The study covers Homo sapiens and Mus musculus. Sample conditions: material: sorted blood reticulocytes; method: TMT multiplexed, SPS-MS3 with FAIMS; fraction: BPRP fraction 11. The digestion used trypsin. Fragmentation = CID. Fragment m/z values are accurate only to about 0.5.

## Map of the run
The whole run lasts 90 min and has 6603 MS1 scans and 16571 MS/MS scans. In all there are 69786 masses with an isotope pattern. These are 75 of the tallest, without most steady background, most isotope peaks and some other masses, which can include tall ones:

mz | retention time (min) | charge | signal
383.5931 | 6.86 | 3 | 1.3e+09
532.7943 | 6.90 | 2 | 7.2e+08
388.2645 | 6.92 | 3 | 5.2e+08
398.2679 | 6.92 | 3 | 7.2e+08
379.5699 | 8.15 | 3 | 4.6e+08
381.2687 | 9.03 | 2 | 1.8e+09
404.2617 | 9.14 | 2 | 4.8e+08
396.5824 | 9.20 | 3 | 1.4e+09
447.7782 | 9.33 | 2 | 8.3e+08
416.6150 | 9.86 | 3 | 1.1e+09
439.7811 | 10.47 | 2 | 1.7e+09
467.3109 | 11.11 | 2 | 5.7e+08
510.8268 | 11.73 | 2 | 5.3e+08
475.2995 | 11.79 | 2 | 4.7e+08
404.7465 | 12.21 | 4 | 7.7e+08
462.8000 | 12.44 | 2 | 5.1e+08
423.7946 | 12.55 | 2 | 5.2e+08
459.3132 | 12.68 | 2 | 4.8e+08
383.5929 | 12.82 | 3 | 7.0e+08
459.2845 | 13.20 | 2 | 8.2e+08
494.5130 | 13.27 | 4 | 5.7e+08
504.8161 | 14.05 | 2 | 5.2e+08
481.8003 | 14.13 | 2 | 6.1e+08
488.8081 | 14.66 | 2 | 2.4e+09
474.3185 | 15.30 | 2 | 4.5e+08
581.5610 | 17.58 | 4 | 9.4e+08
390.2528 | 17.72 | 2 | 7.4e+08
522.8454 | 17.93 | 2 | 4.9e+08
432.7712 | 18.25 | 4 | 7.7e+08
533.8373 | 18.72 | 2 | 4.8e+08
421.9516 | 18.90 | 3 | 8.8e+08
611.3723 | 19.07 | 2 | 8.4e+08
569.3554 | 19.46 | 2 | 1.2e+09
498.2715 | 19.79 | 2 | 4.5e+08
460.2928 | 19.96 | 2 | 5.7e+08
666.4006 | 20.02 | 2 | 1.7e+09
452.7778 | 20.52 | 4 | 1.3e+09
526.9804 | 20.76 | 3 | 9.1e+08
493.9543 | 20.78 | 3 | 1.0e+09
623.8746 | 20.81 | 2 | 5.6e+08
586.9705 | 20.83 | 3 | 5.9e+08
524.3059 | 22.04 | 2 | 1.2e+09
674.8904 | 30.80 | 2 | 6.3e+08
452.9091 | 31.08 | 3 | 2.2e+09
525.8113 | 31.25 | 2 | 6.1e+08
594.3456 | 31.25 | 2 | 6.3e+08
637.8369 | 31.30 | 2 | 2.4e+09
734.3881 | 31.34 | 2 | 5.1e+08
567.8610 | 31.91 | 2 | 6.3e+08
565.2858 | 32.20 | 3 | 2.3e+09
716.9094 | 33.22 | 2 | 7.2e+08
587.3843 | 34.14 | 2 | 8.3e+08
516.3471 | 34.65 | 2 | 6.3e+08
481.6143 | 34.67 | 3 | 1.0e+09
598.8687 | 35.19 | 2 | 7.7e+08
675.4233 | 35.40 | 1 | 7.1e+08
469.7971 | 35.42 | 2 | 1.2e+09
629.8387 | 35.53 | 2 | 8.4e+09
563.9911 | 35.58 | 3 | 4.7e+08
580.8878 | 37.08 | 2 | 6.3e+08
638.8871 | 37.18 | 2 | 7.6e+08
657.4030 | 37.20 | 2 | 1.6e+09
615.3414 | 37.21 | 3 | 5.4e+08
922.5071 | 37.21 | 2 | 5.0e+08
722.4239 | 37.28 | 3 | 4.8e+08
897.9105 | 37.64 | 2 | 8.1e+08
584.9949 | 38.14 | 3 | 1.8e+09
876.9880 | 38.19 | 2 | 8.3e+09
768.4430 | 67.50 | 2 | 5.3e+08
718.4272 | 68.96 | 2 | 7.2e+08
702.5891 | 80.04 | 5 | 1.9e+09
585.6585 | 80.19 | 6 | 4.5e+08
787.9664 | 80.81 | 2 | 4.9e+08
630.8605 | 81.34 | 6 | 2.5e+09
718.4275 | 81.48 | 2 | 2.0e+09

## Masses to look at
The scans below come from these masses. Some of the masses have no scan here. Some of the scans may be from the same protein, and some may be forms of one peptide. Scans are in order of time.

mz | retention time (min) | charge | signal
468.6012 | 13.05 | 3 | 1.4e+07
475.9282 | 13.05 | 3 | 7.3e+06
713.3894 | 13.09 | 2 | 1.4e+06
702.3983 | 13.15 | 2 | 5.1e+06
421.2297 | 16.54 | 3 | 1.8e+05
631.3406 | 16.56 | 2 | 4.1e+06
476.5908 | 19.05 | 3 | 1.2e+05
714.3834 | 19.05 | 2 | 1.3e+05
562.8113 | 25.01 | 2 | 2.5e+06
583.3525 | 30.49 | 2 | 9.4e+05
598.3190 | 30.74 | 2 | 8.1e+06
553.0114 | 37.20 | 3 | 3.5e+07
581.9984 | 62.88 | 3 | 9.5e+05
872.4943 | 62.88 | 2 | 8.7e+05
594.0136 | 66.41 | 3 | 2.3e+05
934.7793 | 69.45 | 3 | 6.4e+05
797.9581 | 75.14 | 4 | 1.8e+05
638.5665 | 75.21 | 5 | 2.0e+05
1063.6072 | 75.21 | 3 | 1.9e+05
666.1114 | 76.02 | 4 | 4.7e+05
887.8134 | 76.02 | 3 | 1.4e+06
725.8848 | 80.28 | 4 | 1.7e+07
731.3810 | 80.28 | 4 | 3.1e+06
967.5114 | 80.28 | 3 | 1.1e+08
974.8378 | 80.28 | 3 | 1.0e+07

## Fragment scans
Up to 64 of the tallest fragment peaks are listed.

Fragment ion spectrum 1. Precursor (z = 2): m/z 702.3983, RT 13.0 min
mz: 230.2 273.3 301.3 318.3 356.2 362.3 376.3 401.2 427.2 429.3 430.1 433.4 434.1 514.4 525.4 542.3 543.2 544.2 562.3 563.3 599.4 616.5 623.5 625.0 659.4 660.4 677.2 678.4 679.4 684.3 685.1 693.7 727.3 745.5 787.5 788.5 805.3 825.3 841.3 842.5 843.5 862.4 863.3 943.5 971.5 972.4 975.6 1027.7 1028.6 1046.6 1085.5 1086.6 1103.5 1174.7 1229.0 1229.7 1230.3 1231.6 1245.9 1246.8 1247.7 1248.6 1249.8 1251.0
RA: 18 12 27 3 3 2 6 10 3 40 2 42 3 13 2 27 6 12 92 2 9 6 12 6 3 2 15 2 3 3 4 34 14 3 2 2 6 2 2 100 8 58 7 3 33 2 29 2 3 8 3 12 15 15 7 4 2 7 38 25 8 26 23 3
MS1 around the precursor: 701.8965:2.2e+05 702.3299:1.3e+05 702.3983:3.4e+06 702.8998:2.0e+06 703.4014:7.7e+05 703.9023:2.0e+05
Leading candidate: [TMT6plex]-AQLGQDEGK[TMT6plex]
Conf.: 99%
Protein: Histidine--tRNA ligase, cytoplasmic (Hars1, Q61035)
Peak assignments: 842.5 [b6], 562.3 [y3], 862.4 [y6], 433.4 [y2], 429.3 [b2], 693.7 [prec-H2O^2], 971.5 [b7], 975.6 [y7], 542.3 [b3], 301.3 [b1], 1103.5 [y8], 677.2 [y4], 727.3 [b5], 514.4 [a3], 544.2 [y3-H2O], 1086.6 [y8-NH3], 273.3 [a1], 401.2 [a2], 599.4 [b4], 843.5 [b6 isotope], 863.3 [y6 isotope], 805.3 [y5], 376.3 [y1], 543.2 [b3 isotope], 1028.6 [b8], 943.5 [a7], 659.4 [y4-H2O], 1085.5 [y8-H2O], 788.5 [y5-NH3], 825.3 [b6-NH3], 563.3 [y3 isotope], 972.4 [b7 isotope], 525.4 [b3-NH3], 430.1 [b2 isotope]

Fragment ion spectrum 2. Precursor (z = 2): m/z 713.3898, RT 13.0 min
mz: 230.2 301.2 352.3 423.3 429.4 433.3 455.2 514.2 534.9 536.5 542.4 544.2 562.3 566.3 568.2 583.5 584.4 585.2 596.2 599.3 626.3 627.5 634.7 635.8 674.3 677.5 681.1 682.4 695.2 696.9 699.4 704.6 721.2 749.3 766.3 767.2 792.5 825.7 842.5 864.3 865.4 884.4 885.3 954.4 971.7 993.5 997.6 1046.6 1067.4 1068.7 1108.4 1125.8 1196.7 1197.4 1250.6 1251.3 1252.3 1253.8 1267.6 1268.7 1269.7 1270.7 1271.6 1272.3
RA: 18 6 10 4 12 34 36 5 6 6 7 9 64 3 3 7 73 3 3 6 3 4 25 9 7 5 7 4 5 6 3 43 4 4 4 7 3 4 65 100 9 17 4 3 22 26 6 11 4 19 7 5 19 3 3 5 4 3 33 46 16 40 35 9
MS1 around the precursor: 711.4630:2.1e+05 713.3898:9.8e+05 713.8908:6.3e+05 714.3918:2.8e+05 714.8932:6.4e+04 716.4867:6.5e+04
Relative to scan 1, the neutral mass is about 21.98 Da heavier. Shared peaks include scan 1's b1, b2, b3, b4, y2 and y3. Moved by the same mass: that scan's b6 to 864.3, b7 to 993.5, y4 to 699.4, y6 to 884.4, y7 to 997.6.
Leading candidate: [TMT6plex]-AQLGQDEGK[TMT6plex] + a sodium ion in place of a proton (+21.982 Da) (site open)
Conf.: 90%
Protein: Histidine--tRNA ligase, cytoplasmic (Hars1, Q61035)
Peak assignments: 864.3 [b6], 562.3 [y3], 704.6 [prec-H2O^2], 433.3 [y2], 993.5 [b7], 884.4 [y6], 429.4 [b2], 865.4 [b6 isotope], 542.4 [b3], 997.6 [y7], 301.2 [b1], 599.3 [b4], 682.4 [y4-NH3], 885.3 [y6 isotope], 699.4 [y4]

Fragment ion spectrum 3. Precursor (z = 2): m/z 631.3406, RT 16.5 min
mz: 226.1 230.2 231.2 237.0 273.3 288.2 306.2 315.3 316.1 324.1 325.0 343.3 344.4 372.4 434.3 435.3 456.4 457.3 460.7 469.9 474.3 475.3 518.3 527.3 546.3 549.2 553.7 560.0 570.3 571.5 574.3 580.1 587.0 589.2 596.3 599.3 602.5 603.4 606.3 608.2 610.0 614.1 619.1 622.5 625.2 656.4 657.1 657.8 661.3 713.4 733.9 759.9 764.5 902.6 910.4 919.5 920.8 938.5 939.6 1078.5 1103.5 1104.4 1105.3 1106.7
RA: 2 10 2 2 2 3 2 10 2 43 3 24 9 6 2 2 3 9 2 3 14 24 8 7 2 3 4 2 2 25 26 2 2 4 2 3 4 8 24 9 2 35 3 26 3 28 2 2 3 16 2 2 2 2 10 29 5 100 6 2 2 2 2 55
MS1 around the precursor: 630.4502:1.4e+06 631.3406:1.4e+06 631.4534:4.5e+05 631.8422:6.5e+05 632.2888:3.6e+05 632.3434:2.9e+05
Leading candidate: [TMT6plex]-LPSEGPQPAH
Conf.: 99%
Protein: Flavin reductase (NADPH) (Blvrb, Q923D2)
Peak assignments: 938.5 [b7], 1106.7 [b9], 324.1 [y3], 919.5 [y9], 656.4 [b4], 622.5 [prec-H2O^2], 343.3 [b1], 606.3 [y6], 713.4 [b5], 315.3 [a1], 527.3 [b3], 939.6 [b7 isotope], 589.2 [y6-NH3], 549.2 [y5], 306.2 [y3-H2O]

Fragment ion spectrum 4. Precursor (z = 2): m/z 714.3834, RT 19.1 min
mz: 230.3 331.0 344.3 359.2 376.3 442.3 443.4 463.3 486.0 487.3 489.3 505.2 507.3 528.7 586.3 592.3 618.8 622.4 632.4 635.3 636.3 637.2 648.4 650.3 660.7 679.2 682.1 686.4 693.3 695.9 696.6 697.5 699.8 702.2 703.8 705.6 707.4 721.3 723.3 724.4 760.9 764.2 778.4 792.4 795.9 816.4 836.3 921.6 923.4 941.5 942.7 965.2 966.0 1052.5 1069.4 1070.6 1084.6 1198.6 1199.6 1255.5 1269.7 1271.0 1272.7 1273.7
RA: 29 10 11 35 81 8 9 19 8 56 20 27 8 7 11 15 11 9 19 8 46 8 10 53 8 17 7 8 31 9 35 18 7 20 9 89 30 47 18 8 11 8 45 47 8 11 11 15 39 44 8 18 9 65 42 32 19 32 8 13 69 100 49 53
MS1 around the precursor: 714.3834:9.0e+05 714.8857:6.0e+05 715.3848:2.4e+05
Leading candidate: [TMT6plex]-EQYAAMEK[TMT6plex]
Conf.: 99%
Protein: Biogenesis of lysosome-related organelles complex 1 subunit 5 (Bloc1s5, Q8R015)
Peak assignments: 705.6 [prec-H2O^2], 376.3 [y1], 1052.5 [b7], 487.3 [b2], 650.3 [b3], 792.4 [b5], 721.3 [b4], 636.3 [y3], 778.4 [y5], 941.5 [y6], 1069.4 [y7], 923.4 [b6], 359.2 [b1], 1070.6 [y7 isotope], 707.4 [y4], 505.2 [y2], 622.4 [a3], 637.2 [y3 isotope]

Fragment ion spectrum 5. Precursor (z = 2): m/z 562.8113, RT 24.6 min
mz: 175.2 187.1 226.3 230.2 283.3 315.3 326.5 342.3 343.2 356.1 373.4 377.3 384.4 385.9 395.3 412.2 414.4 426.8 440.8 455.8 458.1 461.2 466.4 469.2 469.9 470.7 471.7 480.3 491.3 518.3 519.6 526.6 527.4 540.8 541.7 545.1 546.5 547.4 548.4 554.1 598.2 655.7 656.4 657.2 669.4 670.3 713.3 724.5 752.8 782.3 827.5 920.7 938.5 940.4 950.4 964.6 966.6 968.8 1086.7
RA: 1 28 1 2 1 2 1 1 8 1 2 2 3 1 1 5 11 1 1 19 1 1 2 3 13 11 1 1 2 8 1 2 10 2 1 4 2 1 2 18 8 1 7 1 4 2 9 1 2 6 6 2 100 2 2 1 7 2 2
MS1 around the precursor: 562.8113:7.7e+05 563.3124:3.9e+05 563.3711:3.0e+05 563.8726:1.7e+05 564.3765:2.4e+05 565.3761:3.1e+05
Against scan 3, the neutral mass is about 137.06 Da lighter. Recurring here: scan 3's b1, b3, b4, b5 and b7. Moved by the same mass: that scan's y3 to 187.1 (y2 here), y5 to 412.2 (y4 here), y6 to 469.2 (y5 here), y9 to 782.3 (y8 here).
Leading candidate: [TMT6plex]-LPSEGPQPA
Conf.: 99%
Protein: Flavin reductase (NADPH) (Blvrb, Q923D2)
Peak assignments: 938.5 [b7], 187.1 [y2], 554.1 [prec-H2O^2], 527.4 [b3], 713.3 [b5], 343.2 [b1], 598.2 [y6], 656.4 [b4], 782.3 [y8], 412.2 [y4], 469.2 [y5], 315.3 [a1], 657.2 [b4 isotope]

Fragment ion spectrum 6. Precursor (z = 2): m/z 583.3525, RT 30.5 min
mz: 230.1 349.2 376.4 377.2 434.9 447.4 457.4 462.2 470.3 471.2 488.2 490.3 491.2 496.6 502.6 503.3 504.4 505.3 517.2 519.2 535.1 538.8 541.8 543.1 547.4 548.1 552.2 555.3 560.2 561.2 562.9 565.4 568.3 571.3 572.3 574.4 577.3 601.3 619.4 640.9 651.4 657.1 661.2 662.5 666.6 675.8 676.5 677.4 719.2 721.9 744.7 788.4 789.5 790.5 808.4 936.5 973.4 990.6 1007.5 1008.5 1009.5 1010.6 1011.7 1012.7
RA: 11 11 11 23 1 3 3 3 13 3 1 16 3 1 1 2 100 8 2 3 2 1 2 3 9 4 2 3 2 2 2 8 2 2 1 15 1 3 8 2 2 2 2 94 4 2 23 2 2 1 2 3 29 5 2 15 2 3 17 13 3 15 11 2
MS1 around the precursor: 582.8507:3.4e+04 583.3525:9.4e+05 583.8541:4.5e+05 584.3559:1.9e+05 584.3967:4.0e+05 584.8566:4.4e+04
Leading candidate: [TMT6plex]-FIGDGAK[TMT6plex]
Conf.: 99%
Protein: 26S proteasome regulatory subunit 6A (Psmc3, O88685)
Peak assignments: 504.4 [y3], 662.5 [b4], 789.5 [y6], 377.2 [b1], 676.5 [y5], 490.3 [b2], 574.4 [prec-H2O^2], 376.4 [y1], 349.2 [a1], 547.4 [b3], 505.3 [y3 isotope], 619.4 [y4], 790.5 [b6], 491.2 [b2 isotope], 447.4 [y2], 677.4 [y5 isotope]

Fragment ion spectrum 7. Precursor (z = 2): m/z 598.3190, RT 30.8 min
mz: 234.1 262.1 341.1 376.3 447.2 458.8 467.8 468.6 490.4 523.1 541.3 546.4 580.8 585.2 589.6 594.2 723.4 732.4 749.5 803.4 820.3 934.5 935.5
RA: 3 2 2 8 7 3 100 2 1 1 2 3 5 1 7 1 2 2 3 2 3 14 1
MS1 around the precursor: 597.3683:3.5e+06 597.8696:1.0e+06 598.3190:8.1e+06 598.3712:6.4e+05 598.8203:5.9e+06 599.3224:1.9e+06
Leading candidate: NFPNEFAK[TMT6plex]
Conf.: 99%
Protein: Density-regulated protein (Denr, Q9CQJ6)
Peak assignments: 467.8 [y6^2], 934.5 [y6], 376.3 [y1], 447.2 [y2], 234.1 [a2], 820.3 [b7], 749.5 [b6], 458.8 [y6-H2O^2], 341.1 [b3-H2O], 541.3 [y7^2], 262.1 [b2], 803.4 [b7-NH3], 585.2 [b5-NH3], 935.5 [y6 isotope]

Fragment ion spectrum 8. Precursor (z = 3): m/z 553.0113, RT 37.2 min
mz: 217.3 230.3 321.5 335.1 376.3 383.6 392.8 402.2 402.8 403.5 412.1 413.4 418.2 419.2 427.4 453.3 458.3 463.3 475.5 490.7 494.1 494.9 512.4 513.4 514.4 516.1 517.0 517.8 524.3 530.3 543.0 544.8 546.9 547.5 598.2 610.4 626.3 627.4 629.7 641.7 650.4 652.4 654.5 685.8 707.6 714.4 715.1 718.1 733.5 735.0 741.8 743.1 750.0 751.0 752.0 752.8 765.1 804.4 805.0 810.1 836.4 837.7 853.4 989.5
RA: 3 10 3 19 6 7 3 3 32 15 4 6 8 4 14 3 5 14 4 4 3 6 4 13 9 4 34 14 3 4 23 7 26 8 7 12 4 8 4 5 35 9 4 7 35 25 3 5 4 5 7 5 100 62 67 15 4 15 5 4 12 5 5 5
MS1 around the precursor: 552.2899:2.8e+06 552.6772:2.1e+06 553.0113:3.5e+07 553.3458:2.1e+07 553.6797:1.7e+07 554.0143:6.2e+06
Leading candidate: [TMT6plex]-GLLRPSPPFSK[TMT6plex]
Conf.: 99%
Protein: Protoporphyrinogen oxidase (Ppox, P51175)
Peak assignments: 707.6 [y4], 402.8 [y5^2], 335.1 [b4^2], 804.4 [y5], 463.3 [y2], 427.4 [b6^2], 513.4 [b3], 610.4 [y3], 652.4 [b4-NH3], 418.2 [b6-H2O^2], 376.3 [y1], 494.9 [y7^2], 629.7 [y9^2], 524.3 [b8^2]

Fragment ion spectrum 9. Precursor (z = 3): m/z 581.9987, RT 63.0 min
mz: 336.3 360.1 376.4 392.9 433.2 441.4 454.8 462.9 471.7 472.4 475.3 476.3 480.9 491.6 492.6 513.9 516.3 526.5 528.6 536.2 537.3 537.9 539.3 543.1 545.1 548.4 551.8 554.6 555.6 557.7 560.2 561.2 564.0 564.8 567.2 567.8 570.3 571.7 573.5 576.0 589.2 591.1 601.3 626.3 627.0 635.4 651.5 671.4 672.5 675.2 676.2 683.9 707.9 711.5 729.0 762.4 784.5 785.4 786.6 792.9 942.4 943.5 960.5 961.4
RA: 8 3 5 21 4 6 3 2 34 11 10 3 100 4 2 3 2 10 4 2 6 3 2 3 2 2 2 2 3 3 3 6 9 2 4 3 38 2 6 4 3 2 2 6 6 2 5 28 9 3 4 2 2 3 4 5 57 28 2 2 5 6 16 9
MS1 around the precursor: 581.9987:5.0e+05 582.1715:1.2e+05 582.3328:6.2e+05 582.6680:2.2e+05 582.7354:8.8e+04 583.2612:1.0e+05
Leading candidate: [TMT6plex]-VTLQIPTSSLDANR
Conf.: 99%
Protein: Kinesin family member 13B (Kif13b, A0A286YCV9)
Peak assignments: 480.9 [y9^2], 784.5 [b5], 570.3 [b9-H2O^2 or y5-H2O], 471.7 [y9-H2O^2], 671.4 [b4], 392.9 [b5^2], 960.5 [y9], 526.5 [b8-H2O^2], 475.3 [y4], 961.4 [y9 isotope], 672.5 [b4 isotope], 336.3 [b4^2], 537.3 [y10^2], 762.4 [y7], 675.2 [y6], 476.3 [y4 isotope], 360.1 [y3], 601.3 [y11^2]

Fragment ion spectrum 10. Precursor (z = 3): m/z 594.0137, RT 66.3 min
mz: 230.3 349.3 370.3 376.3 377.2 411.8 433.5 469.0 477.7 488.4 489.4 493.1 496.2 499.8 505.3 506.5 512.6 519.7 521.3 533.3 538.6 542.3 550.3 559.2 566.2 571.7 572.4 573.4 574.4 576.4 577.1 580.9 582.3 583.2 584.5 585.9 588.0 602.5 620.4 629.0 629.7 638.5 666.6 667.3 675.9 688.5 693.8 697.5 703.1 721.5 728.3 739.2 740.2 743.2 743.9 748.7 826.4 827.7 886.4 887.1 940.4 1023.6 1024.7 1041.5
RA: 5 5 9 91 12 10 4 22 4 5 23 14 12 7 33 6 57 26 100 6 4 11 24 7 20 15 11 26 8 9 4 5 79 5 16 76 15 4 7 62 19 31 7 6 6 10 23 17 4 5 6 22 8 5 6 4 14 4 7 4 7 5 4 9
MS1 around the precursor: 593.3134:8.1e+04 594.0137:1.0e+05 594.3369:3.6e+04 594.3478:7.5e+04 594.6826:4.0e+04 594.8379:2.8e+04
Leading candidate: [TMT6plex]-QILLENTFSEK[TMT6plex]
Conf.: 99%
Protein: Sacsin (Sacs, Q9JLC8)
Peak assignments: 521.3 [b7^2], 376.3 [y1], 585.9 [b8-H2O^2], 512.6 [b7-H2O^2], 505.3 [y2], 638.5 [b9^2], 693.8 [b10-H2O^2], 739.2 [y4], 697.5 [b4], 584.5 [b3], 826.4 [b5], 377.2 [y1 isotope], 542.3 [y7^2], 411.8 [y5-H2O^2], 1041.5 [b7], 370.3 [y4^2], 740.2 [y4 isotope], 940.4 [b6], 506.5 [y2 isotope], 721.5 [y4-H2O], 488.4 [y2-NH3], 1023.6 [b7-H2O], 477.7 [y6^2]

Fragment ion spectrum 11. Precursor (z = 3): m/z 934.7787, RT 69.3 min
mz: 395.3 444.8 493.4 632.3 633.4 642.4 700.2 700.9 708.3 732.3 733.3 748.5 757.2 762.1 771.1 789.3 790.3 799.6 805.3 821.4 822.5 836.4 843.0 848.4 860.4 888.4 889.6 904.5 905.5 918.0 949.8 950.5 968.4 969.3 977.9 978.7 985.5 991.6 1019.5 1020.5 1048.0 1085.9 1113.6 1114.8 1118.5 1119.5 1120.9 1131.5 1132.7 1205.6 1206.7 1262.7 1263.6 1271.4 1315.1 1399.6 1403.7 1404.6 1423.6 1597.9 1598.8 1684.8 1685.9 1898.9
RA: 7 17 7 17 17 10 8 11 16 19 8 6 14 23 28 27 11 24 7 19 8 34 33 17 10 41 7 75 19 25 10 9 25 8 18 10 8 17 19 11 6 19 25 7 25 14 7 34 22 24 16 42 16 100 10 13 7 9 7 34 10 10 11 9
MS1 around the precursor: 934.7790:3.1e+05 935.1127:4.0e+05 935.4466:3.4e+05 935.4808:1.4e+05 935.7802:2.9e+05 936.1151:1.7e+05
Leading candidate: [TMT6plex]-SGSTAVGVMVSPTHMYFINC[Carbamidomethyl]GDSR
Conf.: 99%
Protein: Protein phosphatase 1B (Ppm1b, P36993)
Peak assignments: 1271.4 [b22^2], 1262.7 [y10], 888.4 [b8], 1131.5 [y9], 836.4 [b15^2], 1597.9 [y13], 843.0 [y14^2], 771.1 [b14^2], 789.3 [b7], 968.4 [y8], 1118.5 [b10], 918.0 [b16^2], 799.6 [y13^2], 1205.6 [b11], 762.1 [b14-H2O^2], 1132.7 [y9 isotope], 1019.5 [b9], 732.3 [b6], 821.4 [y7], 1085.9 [y19^2], 444.8 [b8^2], 991.6 [b17^2 or a9], 1263.6 [y10 isotope], 1206.7 [b11 isotope], 708.3 [y6], 1119.5 [b10 isotope], 1399.6 [y11], 1020.5 [b9 isotope], 1685.9 [y14 isotope], 790.3 [b7 isotope], 1684.8 [y14], 1598.8 [y13 isotope], 1315.1 [b23^2], 950.5 [y8-H2O], 822.5 [y7 isotope], 969.3 [y8 isotope], 733.3 [b6 isotope], 700.2 [y11^2], 395.3 [b7^2], 1403.7 [b13], 889.6 [b8 isotope], 1120.9 [y20^2], 1048.0 [b18^2]

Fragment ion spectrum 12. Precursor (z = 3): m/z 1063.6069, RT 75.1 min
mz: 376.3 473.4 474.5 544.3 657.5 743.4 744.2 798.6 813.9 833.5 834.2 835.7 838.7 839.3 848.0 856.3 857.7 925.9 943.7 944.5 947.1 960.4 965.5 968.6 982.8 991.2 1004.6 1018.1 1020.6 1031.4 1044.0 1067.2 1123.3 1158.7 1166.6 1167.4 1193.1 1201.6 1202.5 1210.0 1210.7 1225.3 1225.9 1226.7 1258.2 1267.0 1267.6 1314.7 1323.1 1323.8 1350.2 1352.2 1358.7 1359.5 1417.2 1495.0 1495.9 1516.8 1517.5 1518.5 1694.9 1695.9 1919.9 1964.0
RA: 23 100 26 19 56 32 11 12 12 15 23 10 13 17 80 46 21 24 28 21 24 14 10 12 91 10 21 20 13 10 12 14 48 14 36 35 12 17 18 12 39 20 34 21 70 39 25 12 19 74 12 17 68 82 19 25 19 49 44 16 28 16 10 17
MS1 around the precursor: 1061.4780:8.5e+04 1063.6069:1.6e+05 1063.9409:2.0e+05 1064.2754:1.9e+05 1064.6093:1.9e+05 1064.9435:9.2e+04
Leading candidate: [TMT6plex]-QEAGQISPNRPTSVPTAPALSSIIAPK[TMT6plex]
Conf.: 99%
Protein: TOM1-like protein 1 (Tom1l1, Q923U0)
Peak assignments: 473.4 [y2], 982.8 [b17^2], 848.0 [b14^2], 1358.7 [b25^2], 657.5 [y4], 1123.3 [b20^2], 856.3 [b6], 1267.0 [b23^2], 1166.6 [b21^2], 1225.9 [y10], 743.4 [b5], 943.7 [b7], 1694.9 [b14], 474.5 [y2 isotope], 1495.0 [y13], 947.1 [b16^2], 376.3 [y1], 857.7 [y6], 1018.1 [y18^2], 544.3 [y3], 1495.9 [y13 isotope], 1323.1 [b24^2], 1352.2 [y25^2], 1964.0 [b17], 1695.9 [b14 isotope], 1210.0 [b22^2], 798.6 [b13^2], 744.2 [b5 isotope], 1031.4 [b18^2]

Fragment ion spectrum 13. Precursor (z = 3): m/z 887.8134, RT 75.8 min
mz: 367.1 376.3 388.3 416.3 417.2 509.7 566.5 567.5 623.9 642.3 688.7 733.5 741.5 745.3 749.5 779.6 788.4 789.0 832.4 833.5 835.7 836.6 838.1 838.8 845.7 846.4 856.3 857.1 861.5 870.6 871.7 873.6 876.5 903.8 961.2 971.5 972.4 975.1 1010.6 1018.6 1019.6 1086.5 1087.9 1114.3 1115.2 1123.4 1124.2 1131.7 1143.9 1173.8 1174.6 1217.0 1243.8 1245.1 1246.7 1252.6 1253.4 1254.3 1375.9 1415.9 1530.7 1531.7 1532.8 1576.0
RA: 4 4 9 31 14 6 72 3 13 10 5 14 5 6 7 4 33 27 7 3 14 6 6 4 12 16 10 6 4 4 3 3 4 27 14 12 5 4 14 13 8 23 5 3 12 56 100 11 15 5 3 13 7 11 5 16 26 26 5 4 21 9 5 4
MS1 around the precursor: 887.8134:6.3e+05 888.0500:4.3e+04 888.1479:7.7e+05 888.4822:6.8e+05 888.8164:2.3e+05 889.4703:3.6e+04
Leading candidate: [TMT6plex]-WPEVDDDSIEDLGEVK[TMT6plex]K[TMT6plex]
Conf.: 99%
Protein: Density-regulated protein (Denr, Q9CQJ6)
Peak assignments: 566.5 [y6^2], 1123.4 [y16^2], 788.4 [y10^2], 416.3 [b1], 903.8 [y12^2], 1086.5 [b7], 1530.7 [b11], 846.4 [y11^2], 1143.9 [b16^2], 733.5 [y2], 961.2 [y13^2], 1010.6 [y14^2], 1018.6 [y5], 623.9 [y7^2], 971.5 [b6], 1131.7 [y6], 642.3 [b3], 856.3 [b5], 1531.7 [b11 isotope], 388.3 [a1], 1019.6 [y5 isotope], 509.7 [y5^2], 741.5 [b4], 972.4 [b6 isotope], 1246.7 [y7], 1375.9 [y8], 688.7 [y8^2], 376.3 [y1], 779.6 [y10-H2O^2], 1576.0 [y10]

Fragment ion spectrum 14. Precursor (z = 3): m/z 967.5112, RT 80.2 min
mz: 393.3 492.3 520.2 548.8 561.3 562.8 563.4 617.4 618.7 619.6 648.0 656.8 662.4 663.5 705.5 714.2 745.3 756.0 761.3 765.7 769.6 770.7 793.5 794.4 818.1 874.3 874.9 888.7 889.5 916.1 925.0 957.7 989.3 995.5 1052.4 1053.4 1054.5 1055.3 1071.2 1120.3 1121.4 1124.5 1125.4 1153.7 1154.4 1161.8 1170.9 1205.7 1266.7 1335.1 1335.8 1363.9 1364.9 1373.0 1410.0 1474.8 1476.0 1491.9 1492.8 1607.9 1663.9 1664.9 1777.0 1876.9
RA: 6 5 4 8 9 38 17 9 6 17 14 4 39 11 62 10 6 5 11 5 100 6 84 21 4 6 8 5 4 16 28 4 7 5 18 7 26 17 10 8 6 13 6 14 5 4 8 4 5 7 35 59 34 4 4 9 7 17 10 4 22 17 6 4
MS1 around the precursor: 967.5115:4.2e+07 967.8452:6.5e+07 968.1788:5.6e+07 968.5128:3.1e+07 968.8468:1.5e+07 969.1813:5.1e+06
Leading candidate: [TMT6plex]-YVAVMPPHIGDQPLTGAYTVTLDGR
Conf.: 99%
Protein: Flavin reductase (NADPH) (Blvrb, Q923D2)
Peak assignments: 769.6 [b12^2], 793.5 [b5], 705.5 [b11^2], 1363.9 [y13 or b24^2], 662.4 [b4], 562.8 [b8^2], 925.0 [b15^2], 1054.5 [y20^2], 1663.9 [y16], 794.4 [b5 isotope], 1052.4 [y10], 563.4 [b3], 1664.9 [y16 isotope], 1491.9 [y14], 619.6 [b9^2], 916.1 [b15-H2O^2], 648.0 [b10^2], 1153.7 [y11], 1124.5 [b8], 663.5 [b4 isotope], 761.3 [y7], 1492.8 [y14 isotope], 1474.8 [y14-NH3], 561.3 [y5], 874.9 [b14^2], 1170.9 [b20^2], 1120.3 [y21^2], 989.3 [b17^2], 1053.4 [y10 isotope], 1335.1 [b23^2], 1777.0 [y17], 393.3 [b1], 1125.4 [b8 isotope], 492.3 [b2], 995.5 [y9], 1266.7 [y12], 818.1 [b13^2], 957.7 [y18^2], 1410.0 [b11]

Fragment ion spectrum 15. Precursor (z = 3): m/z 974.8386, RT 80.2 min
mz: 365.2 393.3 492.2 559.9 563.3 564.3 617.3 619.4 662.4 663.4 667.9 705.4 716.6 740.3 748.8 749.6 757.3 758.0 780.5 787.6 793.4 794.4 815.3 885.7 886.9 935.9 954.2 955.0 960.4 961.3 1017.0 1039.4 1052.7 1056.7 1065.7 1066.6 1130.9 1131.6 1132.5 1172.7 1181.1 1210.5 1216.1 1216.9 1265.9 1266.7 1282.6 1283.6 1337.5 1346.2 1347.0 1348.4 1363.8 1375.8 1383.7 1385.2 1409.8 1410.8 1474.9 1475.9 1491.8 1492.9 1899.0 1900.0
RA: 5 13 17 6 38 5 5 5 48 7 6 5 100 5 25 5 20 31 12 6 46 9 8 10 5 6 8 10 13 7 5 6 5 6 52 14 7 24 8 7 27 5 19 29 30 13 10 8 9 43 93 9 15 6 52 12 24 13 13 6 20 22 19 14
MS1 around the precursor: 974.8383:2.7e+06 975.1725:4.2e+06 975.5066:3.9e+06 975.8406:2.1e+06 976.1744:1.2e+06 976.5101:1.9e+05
Relative to scan 14, the neutral mass is about 21.98 Da heavier. The peaks in common include that scan's b1, b2, b3, b4, b5, b9^2, y10 and y14. Moved by the same mass, divided by the ion's charge: scan 14's b11^2 to 716.6, b12^2 to 780.5, b14^2 to 885.7, b15^2 to 935.9, b23^2 to 1346.2.
Leading candidate: [TMT6plex]-YVAVMPPHIGDQPLTGAYTVTLDGR with a sodium ion in place of a proton (+21.982 Da); the site is not settled
Conf.: 90%
Protein: Flavin reductase (NADPH) (Blvrb, Q923D2)
Peak assignments: 716.6 [b11^2], 1065.7 [y20^2], 662.4 [b4], 793.4 [b5], 1346.2 [b23^2], 563.3 [b3], 1265.9 [y24^2], 1181.1 [y22^2], 1492.9 [y14 isotope], 1491.8 [y14], 1216.1 [y23^2], 492.2 [b2], 1363.8 [y13], 393.3 [b1], 780.5 [b12^2], 885.7 [b14^2], 794.4 [b5 isotope], 1337.5 [b23-H2O^2 or b23-NH3^2], 815.3 [y15^2], 663.4 [b4 isotope], 1130.9 [y21^2], 787.6 [y22^3], 1056.7 [y20-H2O^2], 935.9 [b15^2], 564.3 [b3 isotope], 365.2 [a1], 619.4 [b9^2], 1017.0 [y19^2], 1052.7 [y10]

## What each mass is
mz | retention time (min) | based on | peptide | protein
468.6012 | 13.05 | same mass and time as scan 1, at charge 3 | [TMT6plex]-AQLGQDEGK[TMT6plex] | Hars1
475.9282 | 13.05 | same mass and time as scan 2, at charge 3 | [TMT6plex]-AQLGQDEGK[TMT6plex] and a sodium ion in place of a proton (+21.982 Da), position not fixed by the fragments | Hars1
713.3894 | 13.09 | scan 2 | [TMT6plex]-AQLGQDEGK[TMT6plex] + a sodium ion in place of a proton (+21.982 Da) (site open) | Hars1
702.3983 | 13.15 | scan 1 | [TMT6plex]-AQLGQDEGK[TMT6plex] | Hars1
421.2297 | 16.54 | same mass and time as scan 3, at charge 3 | [TMT6plex]-LPSEGPQPAH | Blvrb
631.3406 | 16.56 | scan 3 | [TMT6plex]-LPSEGPQPAH | Blvrb
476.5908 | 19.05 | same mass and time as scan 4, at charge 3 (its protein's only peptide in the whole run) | [TMT6plex]-EQYAAMEK[TMT6plex] | Bloc1s5 (rests on one peptide)
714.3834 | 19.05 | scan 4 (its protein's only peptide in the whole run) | [TMT6plex]-EQYAAMEK[TMT6plex] | Bloc1s5 (rests on one peptide)
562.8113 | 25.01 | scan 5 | [TMT6plex]-LPSEGPQPA | Blvrb
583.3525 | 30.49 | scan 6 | [TMT6plex]-FIGDGAK[TMT6plex] | Psmc3
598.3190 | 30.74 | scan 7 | NFPNEFAK[TMT6plex] | Denr
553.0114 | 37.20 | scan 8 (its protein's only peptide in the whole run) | [TMT6plex]-GLLRPSPPFSK[TMT6plex] | Ppox (rests on one peptide)
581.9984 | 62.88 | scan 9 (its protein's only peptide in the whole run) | [TMT6plex]-VTLQIPTSSLDANR | Kif13b (rests on one peptide)
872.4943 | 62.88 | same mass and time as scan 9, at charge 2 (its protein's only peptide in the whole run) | [TMT6plex]-VTLQIPTSSLDANR | Kif13b (rests on one peptide)
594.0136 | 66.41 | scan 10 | [TMT6plex]-QILLENTFSEK[TMT6plex] | Sacs
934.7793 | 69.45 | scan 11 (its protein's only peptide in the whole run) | [TMT6plex]-SGSTAVGVMVSPTHMYFINC[Carbamidomethyl]GDSR | Ppm1b (rests on one peptide)
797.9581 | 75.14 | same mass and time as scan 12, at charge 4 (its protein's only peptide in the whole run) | [TMT6plex]-QEAGQISPNRPTSVPTAPALSSIIAPK[TMT6plex] | Tom1l1 (rests on one peptide)
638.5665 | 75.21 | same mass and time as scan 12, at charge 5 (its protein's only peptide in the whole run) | [TMT6plex]-QEAGQISPNRPTSVPTAPALSSIIAPK[TMT6plex] | Tom1l1 (rests on one peptide)
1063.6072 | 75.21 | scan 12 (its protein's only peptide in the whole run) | [TMT6plex]-QEAGQISPNRPTSVPTAPALSSIIAPK[TMT6plex] | Tom1l1 (rests on one peptide)
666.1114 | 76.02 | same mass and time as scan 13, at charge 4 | [TMT6plex]-WPEVDDDSIEDLGEVK[TMT6plex]K[TMT6plex] | Denr
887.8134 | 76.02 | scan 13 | [TMT6plex]-WPEVDDDSIEDLGEVK[TMT6plex]K[TMT6plex] | Denr
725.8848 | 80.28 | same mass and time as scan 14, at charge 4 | [TMT6plex]-YVAVMPPHIGDQPLTGAYTVTLDGR | Blvrb
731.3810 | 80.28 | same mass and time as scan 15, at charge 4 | [TMT6plex]-YVAVMPPHIGDQPLTGAYTVTLDGR with a sodium ion in place of a proton (+21.982 Da) (unlocalised) | Blvrb
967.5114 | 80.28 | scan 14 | [TMT6plex]-YVAVMPPHIGDQPLTGAYTVTLDGR | Blvrb
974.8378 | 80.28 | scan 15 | [TMT6plex]-YVAVMPPHIGDQPLTGAYTVTLDGR with a sodium ion in place of a proton (+21.982 Da); the site is not settled | Blvrb

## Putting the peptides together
- Scans 3, 5, 14 and 15: 3 peptides of Flavin reductase (NADPH) (Blvrb, Q923D2). These scans cover residues 40-49 and 146-170 of its 206 residues.
- Scans 7 and 13: 2 peptides of Density-regulated protein (Denr, Q9CQJ6). These scans cover residues 60-67 and 182-198 of its 198 residues.